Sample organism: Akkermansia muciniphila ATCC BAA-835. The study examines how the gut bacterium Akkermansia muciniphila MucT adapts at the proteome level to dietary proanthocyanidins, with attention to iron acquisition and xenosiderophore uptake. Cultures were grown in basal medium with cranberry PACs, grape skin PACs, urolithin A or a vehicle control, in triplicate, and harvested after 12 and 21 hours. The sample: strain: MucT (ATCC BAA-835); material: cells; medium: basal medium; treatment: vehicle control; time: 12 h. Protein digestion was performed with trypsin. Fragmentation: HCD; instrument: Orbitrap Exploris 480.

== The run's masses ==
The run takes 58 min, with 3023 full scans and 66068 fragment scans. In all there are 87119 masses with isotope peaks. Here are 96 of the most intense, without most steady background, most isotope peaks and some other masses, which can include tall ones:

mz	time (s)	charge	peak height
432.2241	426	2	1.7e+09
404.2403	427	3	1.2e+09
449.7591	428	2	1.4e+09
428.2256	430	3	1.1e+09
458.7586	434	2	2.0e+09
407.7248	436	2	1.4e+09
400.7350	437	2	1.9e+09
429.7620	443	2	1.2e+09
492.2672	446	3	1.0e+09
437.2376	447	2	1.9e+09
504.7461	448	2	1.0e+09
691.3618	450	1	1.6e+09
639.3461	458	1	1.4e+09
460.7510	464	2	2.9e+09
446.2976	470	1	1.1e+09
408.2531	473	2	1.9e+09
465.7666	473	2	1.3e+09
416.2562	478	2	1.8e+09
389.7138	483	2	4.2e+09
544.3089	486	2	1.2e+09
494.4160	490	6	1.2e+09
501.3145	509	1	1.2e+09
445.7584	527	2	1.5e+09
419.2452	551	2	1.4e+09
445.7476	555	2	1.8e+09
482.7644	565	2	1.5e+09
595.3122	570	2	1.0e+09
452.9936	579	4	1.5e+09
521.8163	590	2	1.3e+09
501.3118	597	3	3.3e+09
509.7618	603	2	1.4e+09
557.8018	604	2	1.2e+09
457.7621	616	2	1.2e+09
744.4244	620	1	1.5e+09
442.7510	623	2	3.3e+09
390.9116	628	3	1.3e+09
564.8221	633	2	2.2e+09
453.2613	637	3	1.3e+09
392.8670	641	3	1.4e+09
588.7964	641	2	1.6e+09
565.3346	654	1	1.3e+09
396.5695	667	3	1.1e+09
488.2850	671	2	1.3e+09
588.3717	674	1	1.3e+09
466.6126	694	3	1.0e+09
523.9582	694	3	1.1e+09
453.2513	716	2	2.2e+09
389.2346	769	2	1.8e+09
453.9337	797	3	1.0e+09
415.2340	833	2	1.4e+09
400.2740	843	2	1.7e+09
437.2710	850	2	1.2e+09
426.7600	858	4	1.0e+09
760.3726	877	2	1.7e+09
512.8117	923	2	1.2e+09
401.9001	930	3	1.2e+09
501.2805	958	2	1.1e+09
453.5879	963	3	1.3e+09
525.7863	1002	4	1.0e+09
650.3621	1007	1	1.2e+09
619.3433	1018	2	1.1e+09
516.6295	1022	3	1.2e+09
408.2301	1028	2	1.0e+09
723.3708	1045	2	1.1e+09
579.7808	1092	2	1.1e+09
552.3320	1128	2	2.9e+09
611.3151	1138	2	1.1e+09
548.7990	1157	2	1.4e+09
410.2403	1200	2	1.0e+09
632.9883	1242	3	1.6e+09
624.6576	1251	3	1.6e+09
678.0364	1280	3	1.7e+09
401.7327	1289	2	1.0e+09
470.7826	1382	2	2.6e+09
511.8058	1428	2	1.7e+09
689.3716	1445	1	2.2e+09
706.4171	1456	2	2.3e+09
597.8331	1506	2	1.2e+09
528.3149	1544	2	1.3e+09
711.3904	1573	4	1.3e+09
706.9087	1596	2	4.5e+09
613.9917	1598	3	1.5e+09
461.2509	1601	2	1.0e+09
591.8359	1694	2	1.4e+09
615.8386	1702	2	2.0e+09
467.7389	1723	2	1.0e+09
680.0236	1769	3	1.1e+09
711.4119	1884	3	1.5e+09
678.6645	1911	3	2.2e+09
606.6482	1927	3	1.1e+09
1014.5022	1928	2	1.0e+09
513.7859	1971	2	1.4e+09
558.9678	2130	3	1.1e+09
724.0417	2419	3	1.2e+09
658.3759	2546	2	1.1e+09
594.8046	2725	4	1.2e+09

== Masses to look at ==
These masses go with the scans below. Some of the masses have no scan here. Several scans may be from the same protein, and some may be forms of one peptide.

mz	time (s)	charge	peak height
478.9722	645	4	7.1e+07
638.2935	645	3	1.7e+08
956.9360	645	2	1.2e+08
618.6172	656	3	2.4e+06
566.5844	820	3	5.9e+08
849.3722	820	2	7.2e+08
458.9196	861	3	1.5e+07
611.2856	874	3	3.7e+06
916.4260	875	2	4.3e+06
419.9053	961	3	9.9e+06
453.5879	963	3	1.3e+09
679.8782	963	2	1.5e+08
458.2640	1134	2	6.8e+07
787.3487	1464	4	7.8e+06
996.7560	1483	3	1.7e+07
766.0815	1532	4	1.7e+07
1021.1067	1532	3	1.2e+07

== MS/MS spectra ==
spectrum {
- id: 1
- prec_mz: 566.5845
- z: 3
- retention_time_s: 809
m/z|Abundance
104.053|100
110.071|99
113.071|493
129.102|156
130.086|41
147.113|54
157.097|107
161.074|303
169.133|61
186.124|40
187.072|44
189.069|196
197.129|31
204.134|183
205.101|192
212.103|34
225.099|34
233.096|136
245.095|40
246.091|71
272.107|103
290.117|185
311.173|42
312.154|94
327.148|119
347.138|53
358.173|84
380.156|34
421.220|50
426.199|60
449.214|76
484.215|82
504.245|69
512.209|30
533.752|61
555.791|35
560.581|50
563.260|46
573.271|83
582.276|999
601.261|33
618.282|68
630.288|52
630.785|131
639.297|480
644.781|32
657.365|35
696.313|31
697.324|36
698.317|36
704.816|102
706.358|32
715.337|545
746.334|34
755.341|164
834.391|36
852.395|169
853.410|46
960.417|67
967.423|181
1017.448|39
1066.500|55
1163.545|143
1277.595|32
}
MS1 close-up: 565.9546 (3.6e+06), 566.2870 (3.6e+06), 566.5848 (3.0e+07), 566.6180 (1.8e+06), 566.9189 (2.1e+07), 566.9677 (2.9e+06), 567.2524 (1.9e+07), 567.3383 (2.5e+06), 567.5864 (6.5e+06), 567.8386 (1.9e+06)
Ranking:
* GMTMNPVDHPNGGGEGK	very high
Annotated peaks: 104.053 (immonium M), 110.071 (immonium H), 129.102 (y1-H2O), 130.086 (y1-NH3), 147.113 (y1), 161.074 (a2), 169.133 (int PV-CO), 186.124 (y2-H2O), 187.072 (int GE), 189.069 (b2), 197.129 (int PV), 204.134 (y2), 205.101 (int MT-CO), 212.103 (int NP), 233.096 (int MT), 246.091 (int MN), 272.107 (b3-H2O), 290.117 (b3), 311.173 (int NPV), 312.154 (int PVD), 347.138 (int TMN), 358.173 (y8++), 426.199 (int NPVD), 449.214 (int PVDH), 484.215 (y10++), 504.245 (y6), 512.209 (int PNGGGE), 533.752 (y11++), 560.581 (prec-H2O+++), 573.271 (y12-H2O++), 582.276 (y12++), 601.261 (y7-NH3), 618.282 (y7), 630.288 (y13-H2O++), 630.785 (y13-NH3++), 639.297 (y13++), 697.324 (y8-H2O), 698.317 (y8-NH3), 704.816 (y14++), 715.337 (y8), 746.334 (y15-H2O++), 755.341 (y15++), 834.391 (y9-H2O), 852.395 (y9), 967.423 (y10), 1066.500 (y11), 1163.545 (y12), 1277.595 (y13)

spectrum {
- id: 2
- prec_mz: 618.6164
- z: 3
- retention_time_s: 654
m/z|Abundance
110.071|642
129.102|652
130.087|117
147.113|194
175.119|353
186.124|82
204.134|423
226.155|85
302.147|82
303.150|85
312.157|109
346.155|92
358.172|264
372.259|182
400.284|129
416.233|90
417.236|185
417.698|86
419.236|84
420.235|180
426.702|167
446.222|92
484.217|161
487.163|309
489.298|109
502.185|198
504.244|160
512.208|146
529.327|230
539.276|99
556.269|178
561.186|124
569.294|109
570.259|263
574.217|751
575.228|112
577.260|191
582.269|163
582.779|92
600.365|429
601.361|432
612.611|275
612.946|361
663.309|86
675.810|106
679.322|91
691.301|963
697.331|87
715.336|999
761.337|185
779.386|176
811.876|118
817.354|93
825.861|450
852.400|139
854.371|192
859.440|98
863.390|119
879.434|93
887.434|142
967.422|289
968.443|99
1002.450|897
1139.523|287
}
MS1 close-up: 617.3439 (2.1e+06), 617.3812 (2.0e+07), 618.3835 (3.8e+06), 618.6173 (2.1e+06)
Compared with scan 1, this peptide measures about 156.10 Da heavier. The peaks in common include scan 1's y2, y6, y8, y8++, y9, y10, y10++ and y12++. Moved by the same mass: scan 1's b3 to 446.222 (b4 here).
Ranking:
* RGMTMNPVDHPNGGGEGK	very high
Annotated peaks: 110.071 (immonium H), 129.102 (y1-H2O), 130.087 (y1-NH3), 147.113 (y1), 186.124 (y2-H2O), 204.134 (y2), 312.157 (int PVD), 346.155 (b6++), 358.172 (y8++), 417.698 (y9-H2O++), 426.702 (y9++), 446.222 (b4), 484.217 (y10++), 504.244 (y6), 512.208 (int PNGGGE), 570.259 (b10++), 577.260 (b5), 582.269 (y12++), 612.611 (prec-H2O+++), 612.946 (prec-NH3+++), 663.309 (a6), 675.810 (b12++), 691.301 (b6), 697.331 (y8-H2O), 715.336 (y8), 761.337 (b15++), 817.354 (b16-NH3++), 825.861 (b16++), 852.400 (y9), 854.371 (b17++), 887.434 (b8), 967.422 (y10), 1002.450 (b9), 1139.523 (b10)

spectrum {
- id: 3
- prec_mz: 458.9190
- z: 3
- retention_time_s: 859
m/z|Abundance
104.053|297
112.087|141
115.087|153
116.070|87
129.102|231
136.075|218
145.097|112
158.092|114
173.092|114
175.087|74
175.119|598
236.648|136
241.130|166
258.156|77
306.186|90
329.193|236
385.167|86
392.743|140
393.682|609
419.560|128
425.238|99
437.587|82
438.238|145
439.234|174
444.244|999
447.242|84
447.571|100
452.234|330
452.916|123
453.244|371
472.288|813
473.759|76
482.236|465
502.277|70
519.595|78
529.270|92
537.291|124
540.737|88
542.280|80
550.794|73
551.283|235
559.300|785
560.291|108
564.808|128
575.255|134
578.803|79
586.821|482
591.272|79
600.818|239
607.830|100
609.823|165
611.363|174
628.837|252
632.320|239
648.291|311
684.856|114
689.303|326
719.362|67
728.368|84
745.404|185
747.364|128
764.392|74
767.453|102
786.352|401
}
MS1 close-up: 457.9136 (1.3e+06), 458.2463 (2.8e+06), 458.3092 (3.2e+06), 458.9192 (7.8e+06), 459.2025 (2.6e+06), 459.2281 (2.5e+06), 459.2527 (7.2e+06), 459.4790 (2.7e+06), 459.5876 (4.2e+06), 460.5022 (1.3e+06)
Ranking:
* TRWM[Oxidation]GVRPTVR	very high
Annotated peaks: 104.053 (immonium M), 112.087 (immonium R-NH3), 158.092 (y1-NH3), 175.119 (y1), 236.648 (y4++), 241.130 (b2-NH3), 258.156 (b2), 306.186 (y5-NH3++), 392.743 (y7++), 425.238 (y10+++), 437.587 (prec-CH4SO+++), 452.234 (b7++), 452.916 (prec-H2O+++), 453.244 (prec-NH3+++), 472.288 (y4), 542.280 (b9-H2O++), 551.283 (b9++), 559.300 (y9++), 591.272 (b4), 600.818 (b10++), 611.363 (y5-NH3), 628.837 (y10-NH3++), 648.291 (b5), 719.362 (a6), 747.364 (b6), 767.453 (y7-NH3)

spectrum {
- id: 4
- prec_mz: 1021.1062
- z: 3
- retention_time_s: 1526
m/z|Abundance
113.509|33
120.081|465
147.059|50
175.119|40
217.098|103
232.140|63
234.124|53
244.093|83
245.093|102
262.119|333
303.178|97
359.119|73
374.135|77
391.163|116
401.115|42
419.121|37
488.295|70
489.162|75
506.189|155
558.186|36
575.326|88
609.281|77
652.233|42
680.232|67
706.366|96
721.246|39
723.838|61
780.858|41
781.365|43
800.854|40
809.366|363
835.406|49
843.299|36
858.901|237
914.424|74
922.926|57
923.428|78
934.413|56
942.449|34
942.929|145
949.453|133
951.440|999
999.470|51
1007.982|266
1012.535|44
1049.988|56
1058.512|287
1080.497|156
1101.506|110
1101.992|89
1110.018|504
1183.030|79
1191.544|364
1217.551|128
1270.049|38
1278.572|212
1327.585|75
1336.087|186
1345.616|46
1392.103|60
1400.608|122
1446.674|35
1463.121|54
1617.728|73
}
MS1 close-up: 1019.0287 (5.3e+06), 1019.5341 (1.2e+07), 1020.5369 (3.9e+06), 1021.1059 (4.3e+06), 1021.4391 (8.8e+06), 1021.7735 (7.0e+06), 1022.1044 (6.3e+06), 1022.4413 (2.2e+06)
Ranking:
* FNEDC[Propionamide]YCTIGQVGNTQHMNEMSGKAGR	high
Annotated peaks: 120.081 (immonium F), 175.119 (y1), 232.140 (y2), 234.124 (a2), 244.093 (int NE), 245.093 (b2-NH3), 262.119 (b2), 303.178 (y3), 359.119 (int NED), 374.135 (b3-NH3), 391.163 (b3), 401.115 (int EDC[Propionamide]-H2O), 419.121 (int EDC[Propionamide]), 488.295 (y5), 489.162 (b4-NH3), 506.189 (b4), 575.326 (y6), 609.281 (y11++), 680.232 (b5), 706.366 (y7), 723.838 (y13++), 780.858 (y14++), 781.365 (y14++ isotope), 800.854 (y15-NH3++), 809.366 (y15++), 835.406 (y8), 843.299 (b6), 858.901 (y16++), 914.424 (y17-NH3++), 922.926 (y17++), 923.428 (y17++ isotope), 942.449 (y18-H2O++), 942.929 (y18-NH3++), 949.453 (y9), 951.440 (y18++), 999.470 (y19-NH3++), 1007.982 (y19++), 1049.988 (y20-NH3++), 1058.512 (y20++), 1080.497 (y10), 1101.506 (y21-NH3++), 1110.018 (y21++), 1183.030 (y22-NH3++), 1191.544 (y22++), 1217.551 (y11), 1270.049 (y23-NH3++), 1278.572 (y23++), 1327.585 (y12-H2O), 1336.087 (y24++), 1345.616 (y12), 1392.103 (y25-NH3++), 1400.608 (y25++), 1446.674 (y13), 1617.728 (y15)

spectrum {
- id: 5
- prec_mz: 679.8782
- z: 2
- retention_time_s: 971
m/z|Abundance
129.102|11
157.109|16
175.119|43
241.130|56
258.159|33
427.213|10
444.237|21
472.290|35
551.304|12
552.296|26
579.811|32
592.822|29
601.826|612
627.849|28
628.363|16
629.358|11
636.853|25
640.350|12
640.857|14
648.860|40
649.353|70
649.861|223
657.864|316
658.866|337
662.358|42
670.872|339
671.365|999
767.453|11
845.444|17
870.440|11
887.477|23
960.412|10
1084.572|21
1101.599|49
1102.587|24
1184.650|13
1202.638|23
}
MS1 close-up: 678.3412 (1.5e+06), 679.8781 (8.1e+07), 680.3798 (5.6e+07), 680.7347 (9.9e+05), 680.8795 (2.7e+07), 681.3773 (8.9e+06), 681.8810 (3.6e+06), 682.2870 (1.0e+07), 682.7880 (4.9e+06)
Relative to scan 3, the neutral mass is about 15.99 Da lighter. Shared peaks include that scan's b2, y1 and y4. Shifted by that mass, divided by the ion's charge: that scan's b10++ to 592.822, y9++ to 551.304.
Ranking:
* TRWMGVRPTVR	very high
Annotated peaks: 157.109 (y1-H2O), 175.119 (y1), 241.130 (b2-NH3), 258.159 (b2), 427.213 (b3-NH3), 444.237 (b3), 472.290 (y4), 551.304 (y9++), 592.822 (b10++), 629.358 (y10++), 670.872 (prec-H2O++), 671.365 (prec-NH3++), 767.453 (y7-NH3), 870.440 (b7-NH3), 887.477 (b7), 1084.572 (y9-NH3), 1101.599 (y9), 1184.650 (b10)

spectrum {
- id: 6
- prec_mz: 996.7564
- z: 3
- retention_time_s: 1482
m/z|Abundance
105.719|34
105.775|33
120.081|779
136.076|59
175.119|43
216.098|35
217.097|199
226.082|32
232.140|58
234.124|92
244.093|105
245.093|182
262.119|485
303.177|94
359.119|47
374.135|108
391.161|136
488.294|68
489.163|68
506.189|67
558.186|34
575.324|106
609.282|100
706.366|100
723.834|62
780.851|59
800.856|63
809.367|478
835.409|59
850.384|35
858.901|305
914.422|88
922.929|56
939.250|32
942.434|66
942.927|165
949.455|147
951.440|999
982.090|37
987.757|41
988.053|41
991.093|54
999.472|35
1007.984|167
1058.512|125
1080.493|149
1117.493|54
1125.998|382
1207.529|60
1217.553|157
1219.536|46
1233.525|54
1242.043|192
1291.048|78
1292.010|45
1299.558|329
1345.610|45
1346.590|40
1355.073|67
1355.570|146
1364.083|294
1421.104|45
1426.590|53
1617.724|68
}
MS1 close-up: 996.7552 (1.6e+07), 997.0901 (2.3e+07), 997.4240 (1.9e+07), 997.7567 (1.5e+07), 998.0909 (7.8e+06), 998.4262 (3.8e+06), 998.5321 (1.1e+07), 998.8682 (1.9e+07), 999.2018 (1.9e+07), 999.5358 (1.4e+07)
Against scan 4, this peptide measures about 73.05 Da lighter. Recurring here: scan 4's y2, y3, y5, y6, y7, y8, y9 and y10. Moved by the same mass, divided by the ion's charge: that scan's y23++ to 1242.043, y24++ to 1299.558, y25++ to 1364.083.
Ranking:
* FNEDCYCT[Dehydrated]IGQVGNTQH[Oxidation]MNEMSGKAGR	low
* FNEDCYCT[Dehydrated]IGQVGNTQHM[Oxidation]NEMSGKAGR	very low
* FNEDCYCTIGQVGNT[Dehydrated]QHM[Oxidation]NEMSGKAGR	very low
Annotated peaks for the first candidate: 120.081 (immonium F), 136.076 (immonium Y), 175.119 (y1), 216.098 (int NT), 226.082 (int NE-H2O), 232.140 (y2), 234.124 (a2), 244.093 (int NE), 245.093 (b2-NH3), 262.119 (b2), 303.177 (y3), 359.119 (int NED), 374.135 (b3-NH3), 391.161 (b3), 488.294 (y5), 489.163 (b4-NH3), 506.189 (b4), 575.324 (y6), 706.366 (y7), 835.409 (y8), 949.455 (y9), 1080.493 (y10), 1242.043 (y23++), 1291.048 (y24-NH3++), 1299.558 (y24++), 1355.073 (y25-H2O++), 1355.570 (y25-NH3++), 1364.083 (y25++), 1421.104 (y26++)

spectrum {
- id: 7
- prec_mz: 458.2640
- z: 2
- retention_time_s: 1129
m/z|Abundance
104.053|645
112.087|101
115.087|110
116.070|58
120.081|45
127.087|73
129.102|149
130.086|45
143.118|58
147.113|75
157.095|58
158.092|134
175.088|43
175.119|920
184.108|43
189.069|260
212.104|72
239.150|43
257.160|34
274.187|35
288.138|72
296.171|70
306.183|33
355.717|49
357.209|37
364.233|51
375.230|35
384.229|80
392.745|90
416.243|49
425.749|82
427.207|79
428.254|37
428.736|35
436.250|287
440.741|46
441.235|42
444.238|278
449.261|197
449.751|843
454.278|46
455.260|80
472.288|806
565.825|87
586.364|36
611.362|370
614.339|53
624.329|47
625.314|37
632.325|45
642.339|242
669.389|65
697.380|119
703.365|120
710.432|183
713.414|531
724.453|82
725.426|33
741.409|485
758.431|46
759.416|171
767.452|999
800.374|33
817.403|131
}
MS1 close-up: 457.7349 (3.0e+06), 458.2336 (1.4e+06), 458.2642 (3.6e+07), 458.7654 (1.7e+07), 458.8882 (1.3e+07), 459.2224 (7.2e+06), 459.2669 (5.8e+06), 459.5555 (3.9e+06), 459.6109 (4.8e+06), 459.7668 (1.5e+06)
Compared with scan 5, the neutral mass is about 443.23 Da lighter. Shared peaks include that scan's y1 and y4. Moved by the same mass: scan 5's b7 to 444.238 (b4 here), b10 to 741.409 (b7 here).
Ranking:
* MGVRPTVR	very high
Annotated peaks: 104.053 (immonium M), 112.087 (immonium R-NH3), 158.092 (y1-NH3), 175.119 (y1), 189.069 (b2), 257.160 (y2-NH3), 274.187 (y2), 288.138 (b3), 306.183 (y5-NH3++), 355.717 (y6-NH3++), 364.233 (y6++), 375.230 (y3), 384.229 (y7-NH3++), 392.745 (y7++), 416.243 (a4), 427.207 (b4-NH3), 444.238 (b4), 449.261 (prec-H2O++), 449.751 (prec-NH3++), 454.278 (y4-H2O), 455.260 (y4-NH3), 472.288 (y4), 611.362 (y5-NH3), 614.339 (a6), 624.329 (b6-H2O), 625.314 (b6-NH3), 642.339 (b6), 710.432 (y6-NH3), 713.414 (a7), 741.409 (b7), 767.452 (y7-NH3)

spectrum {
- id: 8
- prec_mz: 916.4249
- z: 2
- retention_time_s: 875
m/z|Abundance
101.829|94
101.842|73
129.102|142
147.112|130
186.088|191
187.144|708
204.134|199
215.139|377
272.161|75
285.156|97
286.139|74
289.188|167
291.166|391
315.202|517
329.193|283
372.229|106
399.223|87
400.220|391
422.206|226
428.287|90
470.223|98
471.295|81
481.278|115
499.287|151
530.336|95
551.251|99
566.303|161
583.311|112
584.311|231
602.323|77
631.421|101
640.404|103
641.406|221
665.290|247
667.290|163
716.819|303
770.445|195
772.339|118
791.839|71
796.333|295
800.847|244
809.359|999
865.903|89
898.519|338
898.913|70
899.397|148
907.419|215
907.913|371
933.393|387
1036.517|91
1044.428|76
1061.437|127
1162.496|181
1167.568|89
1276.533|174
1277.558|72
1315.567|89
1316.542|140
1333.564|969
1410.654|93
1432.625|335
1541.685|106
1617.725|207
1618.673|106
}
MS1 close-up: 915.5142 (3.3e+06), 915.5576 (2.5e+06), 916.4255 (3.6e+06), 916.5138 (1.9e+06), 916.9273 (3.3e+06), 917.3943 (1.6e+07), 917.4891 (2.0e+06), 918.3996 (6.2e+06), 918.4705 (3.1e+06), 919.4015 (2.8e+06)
Ranking:
* TIGQVGNTQHMNEMSGK	very high
Annotated peaks: 129.102 (y1-H2O), 147.112 (y1), 186.088 (int GQ), 187.144 (a2), 204.134 (y2), 215.139 (b2), 272.161 (b3), 285.156 (int GQV), 291.166 (y3), 400.220 (b4), 422.206 (y4), 471.295 (a5), 481.278 (b5-H2O), 499.287 (b5), 551.251 (y5), 665.290 (y6), 667.290 (y12++), 716.819 (y13++), 772.339 (y14-NH3++), 796.333 (y7), 800.847 (y15-NH3++), 809.359 (y15++), 865.903 (y16++), 907.419 (prec-H2O++), 907.913 (prec-NH3++), 933.393 (y8), 1036.517 (b10), 1044.428 (y9-NH3), 1162.496 (y10), 1167.568 (b11), 1276.533 (y11), 1315.567 (y12-H2O), 1316.542 (y12-NH3), 1333.564 (y12), 1410.654 (b13), 1432.625 (y13), 1541.685 (b14), 1617.725 (y15)

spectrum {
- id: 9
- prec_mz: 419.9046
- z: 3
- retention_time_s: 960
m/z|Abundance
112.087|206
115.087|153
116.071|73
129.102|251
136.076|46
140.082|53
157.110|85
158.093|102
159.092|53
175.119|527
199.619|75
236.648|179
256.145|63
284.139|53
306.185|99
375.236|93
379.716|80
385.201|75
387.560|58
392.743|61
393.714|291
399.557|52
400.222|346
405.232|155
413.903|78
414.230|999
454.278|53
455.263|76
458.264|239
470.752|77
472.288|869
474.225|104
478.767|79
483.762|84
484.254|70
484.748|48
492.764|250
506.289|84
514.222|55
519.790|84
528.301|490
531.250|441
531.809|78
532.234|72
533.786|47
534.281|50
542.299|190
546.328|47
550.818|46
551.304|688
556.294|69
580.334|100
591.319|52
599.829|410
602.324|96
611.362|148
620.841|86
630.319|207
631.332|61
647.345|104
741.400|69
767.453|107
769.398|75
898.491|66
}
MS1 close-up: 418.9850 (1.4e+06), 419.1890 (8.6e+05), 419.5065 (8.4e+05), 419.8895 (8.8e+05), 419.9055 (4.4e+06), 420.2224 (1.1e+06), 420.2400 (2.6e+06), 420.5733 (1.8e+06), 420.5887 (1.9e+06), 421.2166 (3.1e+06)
Against scan 5, this peptide measures about 101.05 Da lighter. The peaks in common include that scan's y1, y4 and y9++. Shifted by that mass, divided by the ion's charge: scan 5's b10++ to 542.299 (b9++ here).
Ranking:
* RWMGVRPTVR	very high
Annotated peaks: 112.087 (immonium R-NH3), 157.110 (y1-H2O), 158.093 (y1-NH3), 159.092 (immonium W), 175.119 (y1), 236.648 (y4++), 306.185 (y5-NH3++), 375.236 (y3), 385.201 (b6-NH3++), 392.743 (y7++), 393.714 (b6++), 413.903 (prec-H2O+++), 414.230 (prec-NH3+++), 454.278 (y4-H2O), 455.263 (y4-NH3), 458.264 (y8++), 472.288 (y4), 474.225 (b3), 483.762 (b8-H2O++), 484.254 (b8-NH3++), 492.764 (b8++), 514.222 (b4-NH3), 531.250 (b4), 533.786 (b9-NH3++), 542.299 (b9++), 551.304 (y9++), 602.324 (a5), 611.362 (y5-NH3), 630.319 (b5), 767.453 (y7-NH3), 769.398 (b6-NH3), 898.491 (y8-NH3)

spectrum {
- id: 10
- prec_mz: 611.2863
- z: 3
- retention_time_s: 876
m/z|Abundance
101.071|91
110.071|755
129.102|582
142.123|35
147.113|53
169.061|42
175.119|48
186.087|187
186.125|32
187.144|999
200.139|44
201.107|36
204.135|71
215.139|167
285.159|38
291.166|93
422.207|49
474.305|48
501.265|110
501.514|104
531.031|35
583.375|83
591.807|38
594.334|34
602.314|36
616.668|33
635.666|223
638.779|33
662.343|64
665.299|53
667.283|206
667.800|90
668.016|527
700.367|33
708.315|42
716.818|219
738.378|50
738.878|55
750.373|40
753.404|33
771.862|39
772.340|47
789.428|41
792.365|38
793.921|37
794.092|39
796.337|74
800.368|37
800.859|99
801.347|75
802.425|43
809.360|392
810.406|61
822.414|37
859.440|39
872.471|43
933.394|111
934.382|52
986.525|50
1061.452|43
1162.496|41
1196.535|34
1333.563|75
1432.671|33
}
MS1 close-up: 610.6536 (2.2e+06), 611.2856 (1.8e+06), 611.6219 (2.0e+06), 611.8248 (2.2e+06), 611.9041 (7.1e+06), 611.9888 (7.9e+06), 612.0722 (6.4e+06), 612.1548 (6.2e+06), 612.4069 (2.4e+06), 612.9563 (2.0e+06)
Same neutral mass as scan 8, in a different charge state and at about the same time. The peaks in common include that scan's y6, y7, y8, y10, y12, y12++, y13++ and y15++.
Ranking:
* TIGQVGNTQHMNEMSGK	very high
Annotated peaks: 101.071 (immonium Q), 110.071 (immonium H), 129.102 (y1-H2O), 147.113 (y1), 186.087 (int GQ), 186.125 (y2-H2O), 187.144 (a2), 204.135 (y2), 215.139 (b2), 291.166 (y3), 422.207 (y4), 638.779 (y11++), 665.299 (y6), 667.283 (y12++), 716.818 (y13++), 772.340 (y14-NH3++), 796.337 (y7), 809.360 (y15++), 933.394 (y8), 1061.452 (y9), 1162.496 (y10), 1333.563 (y12)

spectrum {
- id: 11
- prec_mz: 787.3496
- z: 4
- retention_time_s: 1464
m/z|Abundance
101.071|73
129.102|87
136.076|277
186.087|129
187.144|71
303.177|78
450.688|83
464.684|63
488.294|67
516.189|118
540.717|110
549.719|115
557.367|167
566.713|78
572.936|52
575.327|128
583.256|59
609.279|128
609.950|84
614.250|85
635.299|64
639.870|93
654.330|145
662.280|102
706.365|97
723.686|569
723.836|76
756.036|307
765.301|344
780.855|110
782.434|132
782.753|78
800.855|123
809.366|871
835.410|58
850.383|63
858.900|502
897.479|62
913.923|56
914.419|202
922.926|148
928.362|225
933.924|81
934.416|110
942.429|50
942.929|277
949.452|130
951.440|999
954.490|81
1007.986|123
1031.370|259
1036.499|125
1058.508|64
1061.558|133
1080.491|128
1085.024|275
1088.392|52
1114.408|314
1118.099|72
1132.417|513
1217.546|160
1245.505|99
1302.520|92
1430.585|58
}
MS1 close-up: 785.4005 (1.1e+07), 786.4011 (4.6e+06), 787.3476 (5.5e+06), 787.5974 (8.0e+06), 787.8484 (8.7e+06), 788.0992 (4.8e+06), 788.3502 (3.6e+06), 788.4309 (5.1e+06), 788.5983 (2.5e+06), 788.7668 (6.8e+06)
Compared with scan 4, this peptide measures about 85.07 Da heavier. Recurring here: that scan's y13++, y14++, y15++, y16++, y17++, y18++, y19++ and y20++. Moved by the same mass: that scan's b5 to 765.301 (b6 here), b6 to 928.362 (b7 here).
Ranking:
* RFNEDCYCTIGQVGNTQHMNEMSGKAGR	very high
Annotated peaks: 101.071 (immonium Q), 136.076 (immonium Y), 186.087 (int GQ), 303.177 (y3), 464.684 (b7++), 488.294 (y5), 516.189 (b8++), 566.713 (b9++), 572.936 (y16+++), 575.327 (y6), 609.279 (y11++), 614.250 (b10-H2O++), 706.365 (y7), 723.836 (y13++), 765.301 (b6), 780.855 (y14++), 800.855 (y15-NH3++), 809.366 (y15++), 835.410 (y8), 850.383 (y16-NH3++), 858.900 (y16++), 913.923 (y17-H2O++), 914.419 (y17-NH3++), 922.926 (y17++), 928.362 (b7), 942.429 (y18-H2O++), 942.929 (y18-NH3++), 949.452 (y9), 951.440 (y18++), 1007.986 (y19++), 1031.370 (b8), 1058.508 (y20++), 1080.491 (y10), 1114.408 (b9-H2O), 1132.417 (b9), 1217.546 (y11), 1245.505 (b10), 1302.520 (b11), 1430.585 (b12)

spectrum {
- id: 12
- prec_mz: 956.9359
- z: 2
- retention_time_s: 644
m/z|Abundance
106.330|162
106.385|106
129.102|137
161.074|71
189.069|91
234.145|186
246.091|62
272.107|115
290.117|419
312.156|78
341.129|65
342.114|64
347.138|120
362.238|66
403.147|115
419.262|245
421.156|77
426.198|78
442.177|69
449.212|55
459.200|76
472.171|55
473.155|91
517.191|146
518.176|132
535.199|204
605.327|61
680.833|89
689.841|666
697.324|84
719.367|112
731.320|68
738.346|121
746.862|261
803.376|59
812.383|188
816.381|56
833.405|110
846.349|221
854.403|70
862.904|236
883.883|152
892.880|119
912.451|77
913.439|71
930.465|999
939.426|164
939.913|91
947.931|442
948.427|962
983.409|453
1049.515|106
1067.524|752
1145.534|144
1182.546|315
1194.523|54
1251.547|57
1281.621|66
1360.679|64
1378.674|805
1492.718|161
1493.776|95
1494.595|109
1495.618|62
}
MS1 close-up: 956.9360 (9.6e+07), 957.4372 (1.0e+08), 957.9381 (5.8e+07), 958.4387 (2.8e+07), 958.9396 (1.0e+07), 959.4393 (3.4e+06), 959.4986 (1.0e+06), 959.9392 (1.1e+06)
Against scan 1, this peptide measures about 215.13 Da heavier. The peaks in common include scan 1's b2 and b3. Moved by the same mass: that scan's y1 to 362.238 (y3 here), y2 to 419.262 (y4 here), y6 to 719.367 (y8 here), y7 to 833.405 (y9 here), y8 to 930.465 (y10 here).
Ranking:
* GMTMNPVDHPNGGGEGKSK	very high
Annotated peaks: 129.102 (y1-H2O), 161.074 (a2), 189.069 (b2), 234.145 (y2), 246.091 (int MN), 272.107 (b3-H2O), 290.117 (b3), 312.156 (int PVD), 347.138 (int TMN), 362.238 (y3), 403.147 (b4-H2O), 419.262 (y4), 421.156 (b4), 426.198 (int NPVD), 449.212 (int PVDH), 517.191 (b5-H2O), 518.176 (b5-NH3), 535.199 (b5), 605.327 (y6), 680.833 (y14-H2O++), 689.841 (y14++), 719.367 (y8), 731.320 (b7), 738.346 (y15-NH3++), 746.862 (y15++), 803.376 (y16-H2O++), 812.383 (y16++), 816.381 (y9-NH3), 833.405 (y9), 846.349 (b8), 854.403 (y17-NH3++), 862.904 (y17++), 883.883 (b18++), 912.451 (y10-H2O), 913.439 (y10-NH3), 930.465 (y10), 947.931 (prec-H2O++), 948.427 (prec-NH3++), 983.409 (b9), 1049.515 (y11-H2O), 1067.524 (y11), 1182.546 (y12), 1281.621 (y13), 1378.674 (y14), 1492.718 (y15), 1494.595 (b15)

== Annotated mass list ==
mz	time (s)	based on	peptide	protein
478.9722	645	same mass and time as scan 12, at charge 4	GMTMNPVDHPNGGGEGKSK	rplB
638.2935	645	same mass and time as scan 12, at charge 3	GMTMNPVDHPNGGGEGKSK	rplB
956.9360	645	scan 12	GMTMNPVDHPNGGGEGKSK	rplB
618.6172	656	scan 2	RGMTMNPVDHPNGGGEGK	rplB
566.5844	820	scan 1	GMTMNPVDHPNGGGEGK	rplB
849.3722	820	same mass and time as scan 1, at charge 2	GMTMNPVDHPNGGGEGK	rplB
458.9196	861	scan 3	TRWM[Oxidation]GVRPTVR	rplB
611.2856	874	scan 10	TIGQVGNTQHMNEMSGK	rplB
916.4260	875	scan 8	TIGQVGNTQHMNEMSGK	rplB
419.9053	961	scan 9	RWMGVRPTVR	rplB
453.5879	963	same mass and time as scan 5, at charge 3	TRWMGVRPTVR	rplB
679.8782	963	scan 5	TRWMGVRPTVR	rplB
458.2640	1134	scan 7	MGVRPTVR	rplB
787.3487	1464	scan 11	RFNEDCYCTIGQVGNTQHMNEMSGKAGR	rplB
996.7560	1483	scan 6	FNEDCYCT[Dehydrated]IGQVGNTQH[Oxidation]MNEMSGKAGR (site uncertain)	rplB
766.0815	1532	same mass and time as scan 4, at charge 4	FNEDC[Propionamide]YCTIGQVGNTQHMNEMSGKAGR	rplB
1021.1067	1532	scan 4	FNEDC[Propionamide]YCTIGQVGNTQHMNEMSGKAGR	rplB

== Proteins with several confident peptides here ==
- Scans 1, 2, 3, 4, 5, 6, 7, 8, 9, 10, 11 and 12: 9 peptides of Large ribosomal subunit protein uL2 (rplB, B2UMT7). These scans cover residues 183-240 of its 278 residues.